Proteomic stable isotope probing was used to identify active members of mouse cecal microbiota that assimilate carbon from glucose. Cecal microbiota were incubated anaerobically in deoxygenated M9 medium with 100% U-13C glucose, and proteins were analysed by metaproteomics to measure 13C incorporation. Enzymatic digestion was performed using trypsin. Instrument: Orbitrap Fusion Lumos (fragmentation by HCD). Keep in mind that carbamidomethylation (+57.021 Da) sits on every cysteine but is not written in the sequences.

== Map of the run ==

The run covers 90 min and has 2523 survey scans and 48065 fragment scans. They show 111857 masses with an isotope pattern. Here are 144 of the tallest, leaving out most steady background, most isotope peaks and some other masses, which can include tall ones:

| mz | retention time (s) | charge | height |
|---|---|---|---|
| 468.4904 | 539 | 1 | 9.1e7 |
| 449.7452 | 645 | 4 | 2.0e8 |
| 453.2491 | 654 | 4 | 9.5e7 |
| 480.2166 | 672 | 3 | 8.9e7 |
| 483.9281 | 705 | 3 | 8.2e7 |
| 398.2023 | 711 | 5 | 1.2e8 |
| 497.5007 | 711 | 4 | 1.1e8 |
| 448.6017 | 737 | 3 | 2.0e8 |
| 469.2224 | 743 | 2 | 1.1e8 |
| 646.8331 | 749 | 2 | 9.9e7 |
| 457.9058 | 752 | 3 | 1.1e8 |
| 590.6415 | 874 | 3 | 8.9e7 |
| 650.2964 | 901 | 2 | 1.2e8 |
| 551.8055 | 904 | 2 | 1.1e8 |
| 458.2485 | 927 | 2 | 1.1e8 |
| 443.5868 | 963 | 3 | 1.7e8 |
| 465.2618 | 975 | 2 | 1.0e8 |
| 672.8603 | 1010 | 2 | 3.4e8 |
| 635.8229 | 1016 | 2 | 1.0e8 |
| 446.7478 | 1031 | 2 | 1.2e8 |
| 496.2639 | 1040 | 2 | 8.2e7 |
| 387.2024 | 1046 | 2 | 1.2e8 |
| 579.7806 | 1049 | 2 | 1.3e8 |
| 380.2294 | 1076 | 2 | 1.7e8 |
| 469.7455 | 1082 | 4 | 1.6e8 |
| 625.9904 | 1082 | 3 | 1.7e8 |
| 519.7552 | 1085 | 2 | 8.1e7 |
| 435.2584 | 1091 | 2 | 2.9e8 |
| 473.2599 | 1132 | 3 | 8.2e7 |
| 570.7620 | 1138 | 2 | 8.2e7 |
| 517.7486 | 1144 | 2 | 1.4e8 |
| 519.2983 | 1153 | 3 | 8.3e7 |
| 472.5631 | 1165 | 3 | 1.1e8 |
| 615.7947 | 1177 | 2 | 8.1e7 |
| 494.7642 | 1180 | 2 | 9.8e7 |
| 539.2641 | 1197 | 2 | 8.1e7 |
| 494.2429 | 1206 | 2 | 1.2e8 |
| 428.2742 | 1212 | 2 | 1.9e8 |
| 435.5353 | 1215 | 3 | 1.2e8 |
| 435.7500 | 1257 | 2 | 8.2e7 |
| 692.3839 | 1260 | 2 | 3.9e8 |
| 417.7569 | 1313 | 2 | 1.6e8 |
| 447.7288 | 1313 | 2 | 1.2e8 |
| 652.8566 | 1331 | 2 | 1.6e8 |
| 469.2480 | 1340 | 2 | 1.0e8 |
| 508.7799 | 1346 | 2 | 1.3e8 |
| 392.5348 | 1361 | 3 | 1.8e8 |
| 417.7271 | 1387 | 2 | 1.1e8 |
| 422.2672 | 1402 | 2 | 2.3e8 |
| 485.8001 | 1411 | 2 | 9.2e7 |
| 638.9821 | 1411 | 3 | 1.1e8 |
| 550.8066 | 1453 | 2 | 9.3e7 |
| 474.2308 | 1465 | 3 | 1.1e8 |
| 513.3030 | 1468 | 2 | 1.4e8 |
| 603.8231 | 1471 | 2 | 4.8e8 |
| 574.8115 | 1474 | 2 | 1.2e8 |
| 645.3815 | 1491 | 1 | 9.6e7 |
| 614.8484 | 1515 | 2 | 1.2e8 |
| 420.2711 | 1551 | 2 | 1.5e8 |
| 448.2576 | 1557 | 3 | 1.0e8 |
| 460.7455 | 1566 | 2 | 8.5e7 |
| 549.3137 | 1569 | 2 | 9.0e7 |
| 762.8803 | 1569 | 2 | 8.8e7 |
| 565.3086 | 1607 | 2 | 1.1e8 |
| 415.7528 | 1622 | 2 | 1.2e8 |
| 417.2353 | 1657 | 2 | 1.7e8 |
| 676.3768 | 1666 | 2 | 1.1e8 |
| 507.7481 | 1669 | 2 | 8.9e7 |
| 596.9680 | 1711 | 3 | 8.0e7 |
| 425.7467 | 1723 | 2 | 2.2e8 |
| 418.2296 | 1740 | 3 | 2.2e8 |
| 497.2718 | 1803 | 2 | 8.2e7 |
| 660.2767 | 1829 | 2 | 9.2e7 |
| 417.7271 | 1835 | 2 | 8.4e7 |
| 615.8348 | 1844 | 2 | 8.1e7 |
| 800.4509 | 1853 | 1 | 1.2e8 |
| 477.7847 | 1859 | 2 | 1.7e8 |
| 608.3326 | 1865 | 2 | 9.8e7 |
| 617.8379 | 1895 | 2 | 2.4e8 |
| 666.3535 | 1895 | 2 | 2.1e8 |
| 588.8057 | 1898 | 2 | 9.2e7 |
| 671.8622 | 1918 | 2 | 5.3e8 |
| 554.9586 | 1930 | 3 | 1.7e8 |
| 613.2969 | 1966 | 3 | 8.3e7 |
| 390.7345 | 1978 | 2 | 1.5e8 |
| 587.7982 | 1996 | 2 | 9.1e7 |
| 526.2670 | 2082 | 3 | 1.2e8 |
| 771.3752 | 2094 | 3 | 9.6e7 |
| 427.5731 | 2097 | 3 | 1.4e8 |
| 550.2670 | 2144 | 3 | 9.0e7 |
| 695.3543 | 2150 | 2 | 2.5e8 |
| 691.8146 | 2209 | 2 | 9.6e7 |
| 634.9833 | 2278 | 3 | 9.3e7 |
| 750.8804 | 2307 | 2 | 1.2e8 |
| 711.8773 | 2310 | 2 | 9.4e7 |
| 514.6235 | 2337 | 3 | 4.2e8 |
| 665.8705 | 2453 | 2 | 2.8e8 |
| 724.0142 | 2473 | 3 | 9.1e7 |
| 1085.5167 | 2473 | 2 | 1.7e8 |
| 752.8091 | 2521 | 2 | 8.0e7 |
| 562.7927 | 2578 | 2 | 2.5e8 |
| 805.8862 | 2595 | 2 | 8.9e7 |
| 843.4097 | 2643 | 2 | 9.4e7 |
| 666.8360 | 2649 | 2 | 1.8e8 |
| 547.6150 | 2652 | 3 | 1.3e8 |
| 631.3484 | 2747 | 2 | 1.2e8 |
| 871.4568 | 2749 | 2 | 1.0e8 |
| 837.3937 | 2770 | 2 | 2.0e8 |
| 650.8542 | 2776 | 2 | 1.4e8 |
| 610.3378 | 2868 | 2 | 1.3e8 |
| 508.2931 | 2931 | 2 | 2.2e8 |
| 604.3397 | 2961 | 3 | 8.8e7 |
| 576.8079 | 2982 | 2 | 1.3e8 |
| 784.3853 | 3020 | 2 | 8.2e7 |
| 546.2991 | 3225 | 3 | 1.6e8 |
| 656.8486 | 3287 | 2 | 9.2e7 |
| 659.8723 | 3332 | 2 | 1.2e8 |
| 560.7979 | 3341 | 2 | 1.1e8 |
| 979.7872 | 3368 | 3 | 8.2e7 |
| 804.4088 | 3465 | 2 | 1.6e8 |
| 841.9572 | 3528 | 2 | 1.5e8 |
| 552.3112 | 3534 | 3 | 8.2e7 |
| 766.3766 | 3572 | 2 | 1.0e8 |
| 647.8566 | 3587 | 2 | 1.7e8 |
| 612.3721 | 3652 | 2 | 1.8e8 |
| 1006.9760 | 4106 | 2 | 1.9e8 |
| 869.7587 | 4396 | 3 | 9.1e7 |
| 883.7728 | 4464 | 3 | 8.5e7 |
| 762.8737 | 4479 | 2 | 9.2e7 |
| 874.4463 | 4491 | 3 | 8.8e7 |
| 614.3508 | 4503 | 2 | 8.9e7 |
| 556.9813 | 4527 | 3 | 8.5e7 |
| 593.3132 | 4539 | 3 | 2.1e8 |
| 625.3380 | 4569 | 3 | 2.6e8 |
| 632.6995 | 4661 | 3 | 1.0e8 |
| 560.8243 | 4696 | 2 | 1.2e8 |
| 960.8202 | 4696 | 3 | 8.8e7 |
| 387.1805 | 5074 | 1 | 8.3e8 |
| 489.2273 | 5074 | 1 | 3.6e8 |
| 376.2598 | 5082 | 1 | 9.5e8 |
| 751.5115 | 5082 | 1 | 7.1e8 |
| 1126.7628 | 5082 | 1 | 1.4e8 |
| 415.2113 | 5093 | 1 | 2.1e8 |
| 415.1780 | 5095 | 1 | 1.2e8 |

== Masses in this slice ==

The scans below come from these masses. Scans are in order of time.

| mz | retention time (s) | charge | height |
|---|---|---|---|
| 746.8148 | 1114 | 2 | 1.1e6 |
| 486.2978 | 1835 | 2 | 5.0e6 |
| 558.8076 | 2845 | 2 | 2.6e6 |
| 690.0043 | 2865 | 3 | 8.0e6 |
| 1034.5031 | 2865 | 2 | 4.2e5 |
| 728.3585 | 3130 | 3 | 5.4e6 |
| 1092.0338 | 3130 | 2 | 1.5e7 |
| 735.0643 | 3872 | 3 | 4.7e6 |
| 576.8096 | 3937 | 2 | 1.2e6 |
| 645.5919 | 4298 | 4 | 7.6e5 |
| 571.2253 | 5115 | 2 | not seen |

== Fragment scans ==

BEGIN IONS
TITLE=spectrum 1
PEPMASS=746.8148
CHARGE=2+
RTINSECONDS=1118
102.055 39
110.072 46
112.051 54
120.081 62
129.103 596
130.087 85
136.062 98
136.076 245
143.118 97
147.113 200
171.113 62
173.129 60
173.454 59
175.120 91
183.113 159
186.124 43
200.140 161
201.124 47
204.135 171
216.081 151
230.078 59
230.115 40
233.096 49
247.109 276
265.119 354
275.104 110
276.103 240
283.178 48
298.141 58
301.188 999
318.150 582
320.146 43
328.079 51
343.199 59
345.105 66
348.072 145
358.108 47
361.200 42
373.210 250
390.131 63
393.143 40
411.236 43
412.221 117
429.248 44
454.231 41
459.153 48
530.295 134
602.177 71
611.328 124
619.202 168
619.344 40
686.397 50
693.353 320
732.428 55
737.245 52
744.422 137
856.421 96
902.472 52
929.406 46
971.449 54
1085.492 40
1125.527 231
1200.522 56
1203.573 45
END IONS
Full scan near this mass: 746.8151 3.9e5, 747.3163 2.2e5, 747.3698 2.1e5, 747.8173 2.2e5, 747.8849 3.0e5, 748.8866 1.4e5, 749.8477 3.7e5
Putative peptide: EYDNDYYTQPGK
Chance of being right: 99%
Also possible: none close
Explained peaks: 147.113 [y1]; 204.135 [y2]; 301.188 [y3]; 429.248 [y4]; 530.295 [y5]; 693.353 [y6]; 856.421 [y7]; 971.449 [y8]; 1085.492 [y9]; 1200.522 [y10]; 129.103 [y1-H2O]; 130.087 [y1-NH3]; 186.124 [y2-H2O]; 283.178 [y3-H2O]; 411.236 [y4-H2O]; 412.221 [y4-NH3]; 275.104 [b2-H2O]; 390.131 [b3-H2O]; 619.202 [b5-H2O]; 102.055 [a1]; 265.119 [a2]; 230.078 [internal DN]; 230.115 [internal TQ]; 345.105 [internal DND]; 393.143 [internal YDN]; 136.076 [imm Y]

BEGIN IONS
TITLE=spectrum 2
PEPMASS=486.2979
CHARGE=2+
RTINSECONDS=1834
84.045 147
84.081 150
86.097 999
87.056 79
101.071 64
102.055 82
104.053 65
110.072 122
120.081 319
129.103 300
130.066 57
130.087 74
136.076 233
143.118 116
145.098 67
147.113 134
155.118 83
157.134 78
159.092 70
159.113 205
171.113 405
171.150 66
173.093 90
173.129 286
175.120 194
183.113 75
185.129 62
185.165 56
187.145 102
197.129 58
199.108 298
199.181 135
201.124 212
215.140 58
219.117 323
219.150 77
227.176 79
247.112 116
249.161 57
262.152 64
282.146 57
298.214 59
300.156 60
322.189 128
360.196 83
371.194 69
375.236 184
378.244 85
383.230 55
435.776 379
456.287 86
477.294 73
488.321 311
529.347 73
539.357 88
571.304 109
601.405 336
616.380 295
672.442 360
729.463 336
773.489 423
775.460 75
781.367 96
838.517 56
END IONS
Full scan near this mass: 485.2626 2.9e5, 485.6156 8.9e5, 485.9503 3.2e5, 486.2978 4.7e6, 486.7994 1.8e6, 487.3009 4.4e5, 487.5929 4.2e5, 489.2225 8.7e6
Putative peptide: TPTALILSR
Chance of being right: 99%
Also possible: none close
Explained peaks: 175.120 [y1]; 262.152 [y2]; 375.236 [y3]; 488.321 [y4]; 601.405 [y5]; 672.442 [y6]; 773.489 [y7]; 435.776 [y8^2]; 199.108 [b2]; 300.156 [b3]; 371.194 [b4]; 378.244 [y7-H2O^2]; 282.146 [b3-H2O]; 171.113 [a2]; 477.294 [precursor-H2O^2]; 145.098 [internal TA-CO]; 157.134 [internal AL-CO]; 173.093 [internal TA]; 173.129 [internal LS-CO]; 183.113 [internal LS-H2O]; 185.129 [internal AL]; 199.181 [internal LI-CO]; 201.124 [internal LS]; 227.176 [internal LI]; 298.214 [internal ALI]; 383.230 [internal PTAL]; 86.097 [imm L/I]

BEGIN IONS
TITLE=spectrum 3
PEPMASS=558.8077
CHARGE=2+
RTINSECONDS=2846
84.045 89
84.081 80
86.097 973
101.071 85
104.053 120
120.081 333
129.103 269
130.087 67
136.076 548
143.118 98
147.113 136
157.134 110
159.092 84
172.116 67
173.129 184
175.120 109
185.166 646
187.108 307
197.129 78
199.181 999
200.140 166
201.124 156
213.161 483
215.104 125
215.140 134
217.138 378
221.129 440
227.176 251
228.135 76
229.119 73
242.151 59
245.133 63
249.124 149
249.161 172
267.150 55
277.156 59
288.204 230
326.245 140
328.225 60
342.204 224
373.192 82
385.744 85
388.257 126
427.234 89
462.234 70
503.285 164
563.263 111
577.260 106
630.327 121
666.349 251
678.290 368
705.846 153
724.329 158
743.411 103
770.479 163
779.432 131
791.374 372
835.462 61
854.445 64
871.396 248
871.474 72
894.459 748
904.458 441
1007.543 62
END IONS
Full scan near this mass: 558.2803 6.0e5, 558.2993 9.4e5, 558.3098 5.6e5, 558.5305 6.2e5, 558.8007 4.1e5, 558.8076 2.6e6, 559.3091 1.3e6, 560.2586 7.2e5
Putative peptide: VLLIDCDLR
Chance of being right: 99%
Also possible: none close
Explained peaks: 175.120 [y1]; 288.204 [y2]; 563.263 [y4]; 678.290 [y5]; 791.374 [y6]; 904.458 [y7]; 213.161 [b2]; 326.245 [b3]; 185.166 [a2]; 342.204 [internal LID]; 86.097 [imm L/I]

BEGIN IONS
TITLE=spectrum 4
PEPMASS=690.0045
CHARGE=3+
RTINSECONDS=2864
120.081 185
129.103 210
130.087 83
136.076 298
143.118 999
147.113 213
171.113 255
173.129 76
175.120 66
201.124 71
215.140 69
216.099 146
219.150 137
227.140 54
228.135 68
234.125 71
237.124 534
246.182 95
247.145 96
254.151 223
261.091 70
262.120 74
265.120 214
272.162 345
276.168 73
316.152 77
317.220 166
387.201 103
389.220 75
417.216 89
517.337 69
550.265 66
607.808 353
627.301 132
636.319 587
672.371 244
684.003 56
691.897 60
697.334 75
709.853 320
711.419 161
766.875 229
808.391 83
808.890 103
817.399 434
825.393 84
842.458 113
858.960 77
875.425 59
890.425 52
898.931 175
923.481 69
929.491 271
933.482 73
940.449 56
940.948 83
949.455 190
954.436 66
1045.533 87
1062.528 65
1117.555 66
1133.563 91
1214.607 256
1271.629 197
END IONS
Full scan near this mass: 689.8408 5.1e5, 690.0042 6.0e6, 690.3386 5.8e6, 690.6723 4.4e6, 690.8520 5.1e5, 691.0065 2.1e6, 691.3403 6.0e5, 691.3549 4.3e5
Putative peptide: GITYTNFGPGMSMGHTVAVK
Chance of being right: 99%
Also possible: none close
Explained peaks: 147.113 [y1]; 246.182 [y2]; 317.220 [y3]; 517.337 [y5]; 711.419 [y7]; 842.458 [y8]; 929.491 [y9]; 1117.555 [y11]; 1214.607 [y12]; 607.808 [y12^2]; 1271.629 [y13]; 636.319 [y13^2]; 709.853 [y14^2]; 766.875 [y15^2]; 817.399 [y16^2]; 898.931 [y17^2]; 949.455 [y18^2]; 171.113 [b2]; 272.162 [b3]; 129.103 [y1-H2O]; 130.087 [y1-NH3]; 808.391 [y16-H2O^2]; 808.890 [y16-NH3^2]; 890.425 [y17-NH3^2]; 940.449 [y18-H2O^2]; 940.948 [y18-NH3^2]; 254.151 [b3-H2O]; 417.216 [b4-H2O]; 143.118 [a2]; 684.003 [precursor-H2O^3]; 173.129 [internal TV-CO]; 201.124 [internal TV]; 215.140 [internal IT]; 216.099 [internal TN]; 234.125 [internal NF-CO]; 237.124 [internal TY-CO]; 262.120 [internal NF]; 265.120 [internal TY]; 120.081 [imm F]; 136.076 [imm Y]
Apparently also in the isolation window: VFAENFPIADTR/2 at m/z 690.35, with 175.120 [y1]; 247.145 [b2]; 276.168 [y2]; 672.371 [y6]; 933.482 [y8]; 1062.528 [y9]; 1133.563 [y10]

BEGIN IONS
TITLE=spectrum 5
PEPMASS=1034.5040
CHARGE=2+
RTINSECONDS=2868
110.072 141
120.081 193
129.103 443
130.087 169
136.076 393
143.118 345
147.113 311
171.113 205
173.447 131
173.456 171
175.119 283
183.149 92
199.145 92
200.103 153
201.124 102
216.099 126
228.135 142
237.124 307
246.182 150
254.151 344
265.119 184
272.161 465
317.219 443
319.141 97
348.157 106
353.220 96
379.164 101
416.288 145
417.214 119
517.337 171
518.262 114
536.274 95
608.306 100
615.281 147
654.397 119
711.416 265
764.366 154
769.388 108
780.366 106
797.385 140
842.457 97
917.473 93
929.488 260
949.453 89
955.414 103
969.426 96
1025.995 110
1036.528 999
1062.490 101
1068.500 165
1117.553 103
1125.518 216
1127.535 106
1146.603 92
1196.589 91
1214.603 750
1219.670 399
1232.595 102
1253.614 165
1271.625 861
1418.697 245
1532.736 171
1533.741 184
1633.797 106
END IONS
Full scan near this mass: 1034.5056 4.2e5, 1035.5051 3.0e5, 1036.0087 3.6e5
Same neutral mass as scan 4, at another charge and at about the same time. Recurring here: scan 4's y5, y7, y8, y9, y11, y12, y13 and y18^2.
Putative peptide: GITYTNFGPGMSMGHTVAVK
Chance of being right: 99%
Also possible: none close
Explained peaks: 147.113 [y1]; 246.182 [y2]; 317.219 [y3]; 416.288 [y4]; 517.337 [y5]; 654.397 [y6]; 711.416 [y7]; 842.457 [y8]; 929.488 [y9]; 1117.553 [y11]; 1214.603 [y12]; 1271.625 [y13]; 1418.697 [y14]; 1532.736 [y15]; 1633.797 [y16]; 949.453 [y18^2]; 171.113 [b2]; 272.161 [b3]; 536.274 [b5]; 797.385 [b7]; 129.103 [y1-H2O]; 130.087 [y1-NH3]; 1196.589 [y12-H2O]; 1253.614 [y13-H2O]; 254.151 [b3-H2O]; 417.214 [b4-H2O]; 518.262 [b5-H2O]; 780.366 [b7-NH3]; 143.118 [a2]; 769.388 [a7]; 1025.995 [precursor-NH3^2]; 201.124 [internal TV]; 216.099 [internal TN]; 237.124 [internal TY-CO]; 265.119 [internal TY]; 319.141 [internal NFG]; 379.164 [internal YTN]; 110.072 [imm H]; 120.081 [imm F]; 136.076 [imm Y]; 1533.741 [y15 13C]

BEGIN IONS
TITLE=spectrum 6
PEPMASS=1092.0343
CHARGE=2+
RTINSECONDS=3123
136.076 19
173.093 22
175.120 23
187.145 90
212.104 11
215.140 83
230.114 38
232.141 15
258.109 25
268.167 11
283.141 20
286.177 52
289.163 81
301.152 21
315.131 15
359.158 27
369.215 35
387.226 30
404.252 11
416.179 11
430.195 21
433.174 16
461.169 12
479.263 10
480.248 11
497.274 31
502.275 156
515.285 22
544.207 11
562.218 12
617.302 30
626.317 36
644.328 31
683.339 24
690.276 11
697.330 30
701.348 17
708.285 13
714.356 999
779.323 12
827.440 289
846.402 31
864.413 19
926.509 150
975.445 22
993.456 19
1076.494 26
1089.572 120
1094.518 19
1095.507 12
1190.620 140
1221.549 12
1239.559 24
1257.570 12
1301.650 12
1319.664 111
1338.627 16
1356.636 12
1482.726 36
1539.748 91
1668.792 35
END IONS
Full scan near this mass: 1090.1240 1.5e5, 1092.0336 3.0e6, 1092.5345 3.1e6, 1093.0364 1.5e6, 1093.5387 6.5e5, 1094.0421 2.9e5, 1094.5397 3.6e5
Putative peptide: TLATQEGYETYVIPDNVGGR
Chance of being right: 99%
Also possible: none close
Explained peaks: 175.120 [y1]; 232.141 [y2]; 289.163 [y3]; 502.275 [y5]; 617.302 [y6]; 714.356 [y7]; 827.440 [y8]; 926.509 [y9]; 1089.572 [y10]; 1190.620 [y11]; 1319.664 [y12]; 1482.726 [y13]; 1539.748 [y14]; 1668.792 [y15]; 215.140 [b2]; 286.177 [b3]; 387.226 [b4]; 515.285 [b5]; 644.328 [b6]; 701.348 [b7]; 864.413 [b8]; 993.456 [b9]; 1257.570 [b11]; 1356.636 [b12]; 697.330 [y7-NH3]; 1301.650 [y12-H2O]; 268.167 [b3-H2O]; 369.215 [b4-H2O]; 497.274 [b5-H2O]; 626.317 [b6-H2O]; 683.339 [b7-H2O]; 846.402 [b8-H2O]; 975.445 [b9-H2O]; 1076.494 [b10-H2O]; 1239.559 [b11-H2O]; 1338.627 [b12-H2O]; 187.145 [a2]; 173.093 [internal AT]; 212.104 [internal TQ-H2O]; 230.114 [internal TQ]; 258.109 [internal QE]; 283.141 [internal ATQ-H2O]; 301.152 [internal ATQ]; 315.131 [internal QEG]; 359.158 [internal TQE]; 416.179 [internal TQEG]; 430.195 [internal ATQE]; 136.076 [imm Y]

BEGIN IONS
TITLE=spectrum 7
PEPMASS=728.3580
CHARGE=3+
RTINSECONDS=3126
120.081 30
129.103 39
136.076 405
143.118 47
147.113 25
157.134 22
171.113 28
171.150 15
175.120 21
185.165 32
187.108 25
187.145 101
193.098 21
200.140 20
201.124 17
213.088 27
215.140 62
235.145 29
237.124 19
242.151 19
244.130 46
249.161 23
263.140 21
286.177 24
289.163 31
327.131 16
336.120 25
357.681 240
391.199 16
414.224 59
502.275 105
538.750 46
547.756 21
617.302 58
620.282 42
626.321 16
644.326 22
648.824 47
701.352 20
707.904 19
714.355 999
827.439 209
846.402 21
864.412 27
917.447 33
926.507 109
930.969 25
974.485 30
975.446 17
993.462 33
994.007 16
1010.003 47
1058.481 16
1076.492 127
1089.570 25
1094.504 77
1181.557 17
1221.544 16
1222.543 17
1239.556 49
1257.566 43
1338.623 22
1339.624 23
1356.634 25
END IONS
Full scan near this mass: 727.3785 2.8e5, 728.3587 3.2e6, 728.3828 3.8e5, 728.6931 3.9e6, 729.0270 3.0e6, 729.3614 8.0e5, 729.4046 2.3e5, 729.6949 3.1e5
Same neutral mass as scan 6, at another charge and at about the same time. Shared peaks include scan 6's y1, y3, y5, y6, y7, y8, y9 and y10.
Putative peptide: TLATQEGYETYVIPDNVGGR
Chance of being right: 99%
Also possible: none close
Explained peaks: 175.120 [y1]; 289.163 [y3]; 502.275 [y5]; 617.302 [y6]; 714.355 [y7]; 357.681 [y7^2]; 827.439 [y8]; 414.224 [y8^2]; 926.507 [y9]; 1089.570 [y10]; 215.140 [b2]; 286.177 [b3]; 644.326 [b6]; 701.352 [b7]; 864.412 [b8]; 993.462 [b9]; 1094.504 [b10]; 1257.566 [b11]; 1356.634 [b12]; 626.321 [b6-H2O]; 846.402 [b8-H2O]; 975.446 [b9-H2O]; 1076.492 [b10-H2O]; 1239.556 [b11-H2O]; 1338.623 [b12-H2O]; 187.145 [a2]; 213.088 [internal PD]; 235.145 [internal YV-CO]; 263.140 [internal YV]; 327.131 [internal PDN]; 136.076 [imm Y]; 1339.624 [b12-H2O 13C]

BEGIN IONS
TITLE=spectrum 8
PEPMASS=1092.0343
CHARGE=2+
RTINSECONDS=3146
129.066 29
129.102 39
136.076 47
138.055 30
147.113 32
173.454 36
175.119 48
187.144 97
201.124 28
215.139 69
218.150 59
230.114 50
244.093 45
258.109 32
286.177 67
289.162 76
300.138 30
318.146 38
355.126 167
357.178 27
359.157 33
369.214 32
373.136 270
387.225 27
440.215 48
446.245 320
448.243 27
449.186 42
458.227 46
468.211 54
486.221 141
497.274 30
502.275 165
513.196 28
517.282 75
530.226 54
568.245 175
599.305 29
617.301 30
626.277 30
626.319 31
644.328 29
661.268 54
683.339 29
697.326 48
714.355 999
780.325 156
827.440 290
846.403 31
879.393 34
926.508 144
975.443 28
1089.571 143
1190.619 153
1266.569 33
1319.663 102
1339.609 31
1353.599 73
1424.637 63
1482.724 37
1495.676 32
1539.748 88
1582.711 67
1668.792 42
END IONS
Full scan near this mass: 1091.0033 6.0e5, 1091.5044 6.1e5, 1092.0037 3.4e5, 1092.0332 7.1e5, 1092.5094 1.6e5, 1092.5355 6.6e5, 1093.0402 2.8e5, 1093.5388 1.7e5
Same precursor as scan 6 and at about the same time. Shared peaks include scan 6's y8, y9, y10, y11, y12, y13, y14 and y15.
Putative peptide: TLATQEGYETYVIPDNVGGR
Chance of being right: 99%
Also possible: none close
Explained peaks: 175.119 [y1]; 289.162 [y3]; 502.275 [y5]; 617.301 [y6]; 714.355 [y7]; 827.440 [y8]; 926.508 [y9]; 1089.571 [y10]; 1190.619 [y11]; 1319.663 [y12]; 1482.724 [y13]; 1539.748 [y14]; 1668.792 [y15]; 215.139 [b2]; 286.177 [b3]; 387.225 [b4]; 644.328 [b6]; 697.326 [y7-NH3]; 369.214 [b4-H2O]; 497.274 [b5-H2O]; 626.319 [b6-H2O]; 683.339 [b7-H2O]; 846.403 [b8-H2O]; 975.443 [b9-H2O]; 1339.609 [b12-NH3]; 187.144 [a2]; 230.114 [internal TQ]; 258.109 [internal QE]; 359.157 [internal TQE]; 440.215 [internal IPDN]; 136.076 [imm Y]

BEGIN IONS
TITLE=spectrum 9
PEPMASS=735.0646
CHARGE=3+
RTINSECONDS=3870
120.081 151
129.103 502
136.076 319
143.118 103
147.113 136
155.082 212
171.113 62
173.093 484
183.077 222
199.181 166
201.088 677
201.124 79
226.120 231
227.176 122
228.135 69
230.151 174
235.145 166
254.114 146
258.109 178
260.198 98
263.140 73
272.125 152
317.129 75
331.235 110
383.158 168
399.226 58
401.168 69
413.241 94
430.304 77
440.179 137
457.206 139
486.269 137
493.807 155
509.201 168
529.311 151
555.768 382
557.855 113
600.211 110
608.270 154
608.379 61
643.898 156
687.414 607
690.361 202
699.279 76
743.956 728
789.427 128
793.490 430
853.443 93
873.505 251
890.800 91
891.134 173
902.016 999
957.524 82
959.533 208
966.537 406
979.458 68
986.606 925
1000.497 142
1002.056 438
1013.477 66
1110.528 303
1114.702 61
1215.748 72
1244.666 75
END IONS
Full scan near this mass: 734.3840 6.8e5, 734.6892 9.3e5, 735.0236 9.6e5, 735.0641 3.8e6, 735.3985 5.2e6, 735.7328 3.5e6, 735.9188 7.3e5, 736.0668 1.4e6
Putative peptide: EAAEGCVLSATKPGFAAIVALK
Chance of being right: 99%
Also possible: none close
Explained peaks: 147.113 [y1]; 260.198 [y2]; 331.235 [y3]; 430.304 [y4]; 986.606 [y10]; 493.807 [y10^2]; 1114.702 [y11]; 557.855 [y11^2]; 1215.748 [y12]; 608.379 [y12^2]; 643.898 [y13^2]; 687.414 [y14^2]; 743.956 [y15^2]; 793.490 [y16^2]; 873.505 [y17^2]; 902.016 [y18^2]; 966.537 [y19^2]; 1002.056 [y20^2]; 201.088 [b2]; 272.125 [b3]; 401.168 [b4]; 129.103 [y1-H2O]; 183.077 [b2-H2O]; 254.114 [b3-H2O]; 383.158 [b4-H2O]; 440.179 [b5-H2O]; 600.211 [b6-H2O]; 699.279 [b7-H2O]; 173.093 [a2]; 143.118 [internal VA-CO]; 155.082 [internal PG]; 171.113 [internal VA]; 201.124 [internal LS]; 230.151 [internal TK]; 258.109 [internal AEG]; 317.129 [internal GCV]; 120.081 [imm F]

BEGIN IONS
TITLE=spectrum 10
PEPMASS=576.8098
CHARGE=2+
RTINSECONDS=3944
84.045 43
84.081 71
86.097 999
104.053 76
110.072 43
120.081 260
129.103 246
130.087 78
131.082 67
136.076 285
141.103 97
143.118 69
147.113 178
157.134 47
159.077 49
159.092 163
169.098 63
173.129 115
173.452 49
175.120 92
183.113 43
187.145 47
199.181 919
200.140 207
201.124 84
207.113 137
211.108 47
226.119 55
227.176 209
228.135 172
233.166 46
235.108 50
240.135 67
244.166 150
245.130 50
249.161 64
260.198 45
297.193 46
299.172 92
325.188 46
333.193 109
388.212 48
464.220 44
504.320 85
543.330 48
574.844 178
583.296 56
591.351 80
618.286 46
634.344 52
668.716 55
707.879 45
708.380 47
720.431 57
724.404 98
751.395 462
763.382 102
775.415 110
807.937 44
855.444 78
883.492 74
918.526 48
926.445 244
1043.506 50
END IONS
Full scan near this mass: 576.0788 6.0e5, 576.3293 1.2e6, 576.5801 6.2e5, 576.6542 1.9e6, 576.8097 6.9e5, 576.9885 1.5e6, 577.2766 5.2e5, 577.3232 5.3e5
Putative peptide: IIYWLDMAK
Chance of being right: 70%
Also possible: none close
Explained peaks: 147.113 [y1]; 464.220 [y4]; 763.382 [y6]; 926.445 [y7]; 227.176 [b2]; 129.103 [y1-H2O]; 130.087 [y1-NH3]; 200.140 [y2-H2O]; 201.124 [y2-NH3]; 199.181 [a2]; 84.081 [imm K-NH3]; 86.097 [imm L/I]; 104.053 [imm M]; 136.076 [imm Y]; 159.092 [imm W]

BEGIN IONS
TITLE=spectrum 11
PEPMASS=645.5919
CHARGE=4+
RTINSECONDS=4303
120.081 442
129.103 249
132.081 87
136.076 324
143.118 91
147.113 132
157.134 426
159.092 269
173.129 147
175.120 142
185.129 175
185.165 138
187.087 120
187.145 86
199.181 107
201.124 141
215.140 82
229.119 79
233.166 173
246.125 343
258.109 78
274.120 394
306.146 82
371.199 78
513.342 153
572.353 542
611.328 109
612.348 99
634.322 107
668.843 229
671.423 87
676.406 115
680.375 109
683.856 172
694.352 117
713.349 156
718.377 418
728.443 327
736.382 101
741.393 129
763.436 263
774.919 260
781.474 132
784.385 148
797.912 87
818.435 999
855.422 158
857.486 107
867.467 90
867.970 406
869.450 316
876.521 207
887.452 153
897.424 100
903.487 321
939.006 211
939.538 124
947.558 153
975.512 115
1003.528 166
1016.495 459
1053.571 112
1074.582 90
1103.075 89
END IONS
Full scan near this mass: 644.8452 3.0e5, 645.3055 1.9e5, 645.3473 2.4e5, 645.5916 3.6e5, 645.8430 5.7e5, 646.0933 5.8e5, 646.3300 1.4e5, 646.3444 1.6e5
Putative peptide: EHGIIKTDPFEVLDQEGVGQLVR
Chance of being right: 90%
Also possible: none close
Explained peaks: 175.120 [y1]; 572.353 [y5]; 671.423 [y6]; 728.443 [y7]; 857.486 [y8]; 634.322 [b11^2]; 683.856 [b12^2]; 797.912 [b14^2]; 120.081 [imm F]

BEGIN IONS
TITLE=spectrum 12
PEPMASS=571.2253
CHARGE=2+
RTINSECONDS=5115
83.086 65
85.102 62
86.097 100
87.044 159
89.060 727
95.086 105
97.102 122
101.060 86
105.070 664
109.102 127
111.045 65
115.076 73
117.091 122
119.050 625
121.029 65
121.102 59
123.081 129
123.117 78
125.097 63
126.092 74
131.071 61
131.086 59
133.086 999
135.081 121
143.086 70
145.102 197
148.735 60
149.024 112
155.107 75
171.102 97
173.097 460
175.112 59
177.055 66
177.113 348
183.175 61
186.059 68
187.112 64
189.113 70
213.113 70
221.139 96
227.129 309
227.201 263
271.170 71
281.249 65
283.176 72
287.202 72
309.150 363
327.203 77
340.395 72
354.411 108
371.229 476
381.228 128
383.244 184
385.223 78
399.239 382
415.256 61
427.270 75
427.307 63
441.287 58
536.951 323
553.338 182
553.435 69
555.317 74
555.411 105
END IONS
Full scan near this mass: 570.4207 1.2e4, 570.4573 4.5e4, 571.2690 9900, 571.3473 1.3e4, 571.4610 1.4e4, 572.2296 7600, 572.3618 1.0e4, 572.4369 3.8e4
Putative peptide: not identified

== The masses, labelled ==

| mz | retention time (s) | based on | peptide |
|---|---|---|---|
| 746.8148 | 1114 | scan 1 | EYDNDYYTQPGK |
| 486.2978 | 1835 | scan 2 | TPTALILSR |
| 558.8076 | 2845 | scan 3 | VLLIDCDLR |
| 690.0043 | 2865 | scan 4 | GITYTNFGPGMSMGHTVAVK |
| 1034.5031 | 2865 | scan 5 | GITYTNFGPGMSMGHTVAVK |
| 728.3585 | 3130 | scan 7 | TLATQEGYETYVIPDNVGGR |
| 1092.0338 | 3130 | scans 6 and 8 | TLATQEGYETYVIPDNVGGR |
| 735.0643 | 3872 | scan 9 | EAAEGCVLSATKPGFAAIVALK |
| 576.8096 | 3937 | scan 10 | IIYWLDMAK (uncertain) |
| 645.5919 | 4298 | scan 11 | EHGIIKTDPFEVLDQEGVGQLVR |
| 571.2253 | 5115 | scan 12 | not assigned |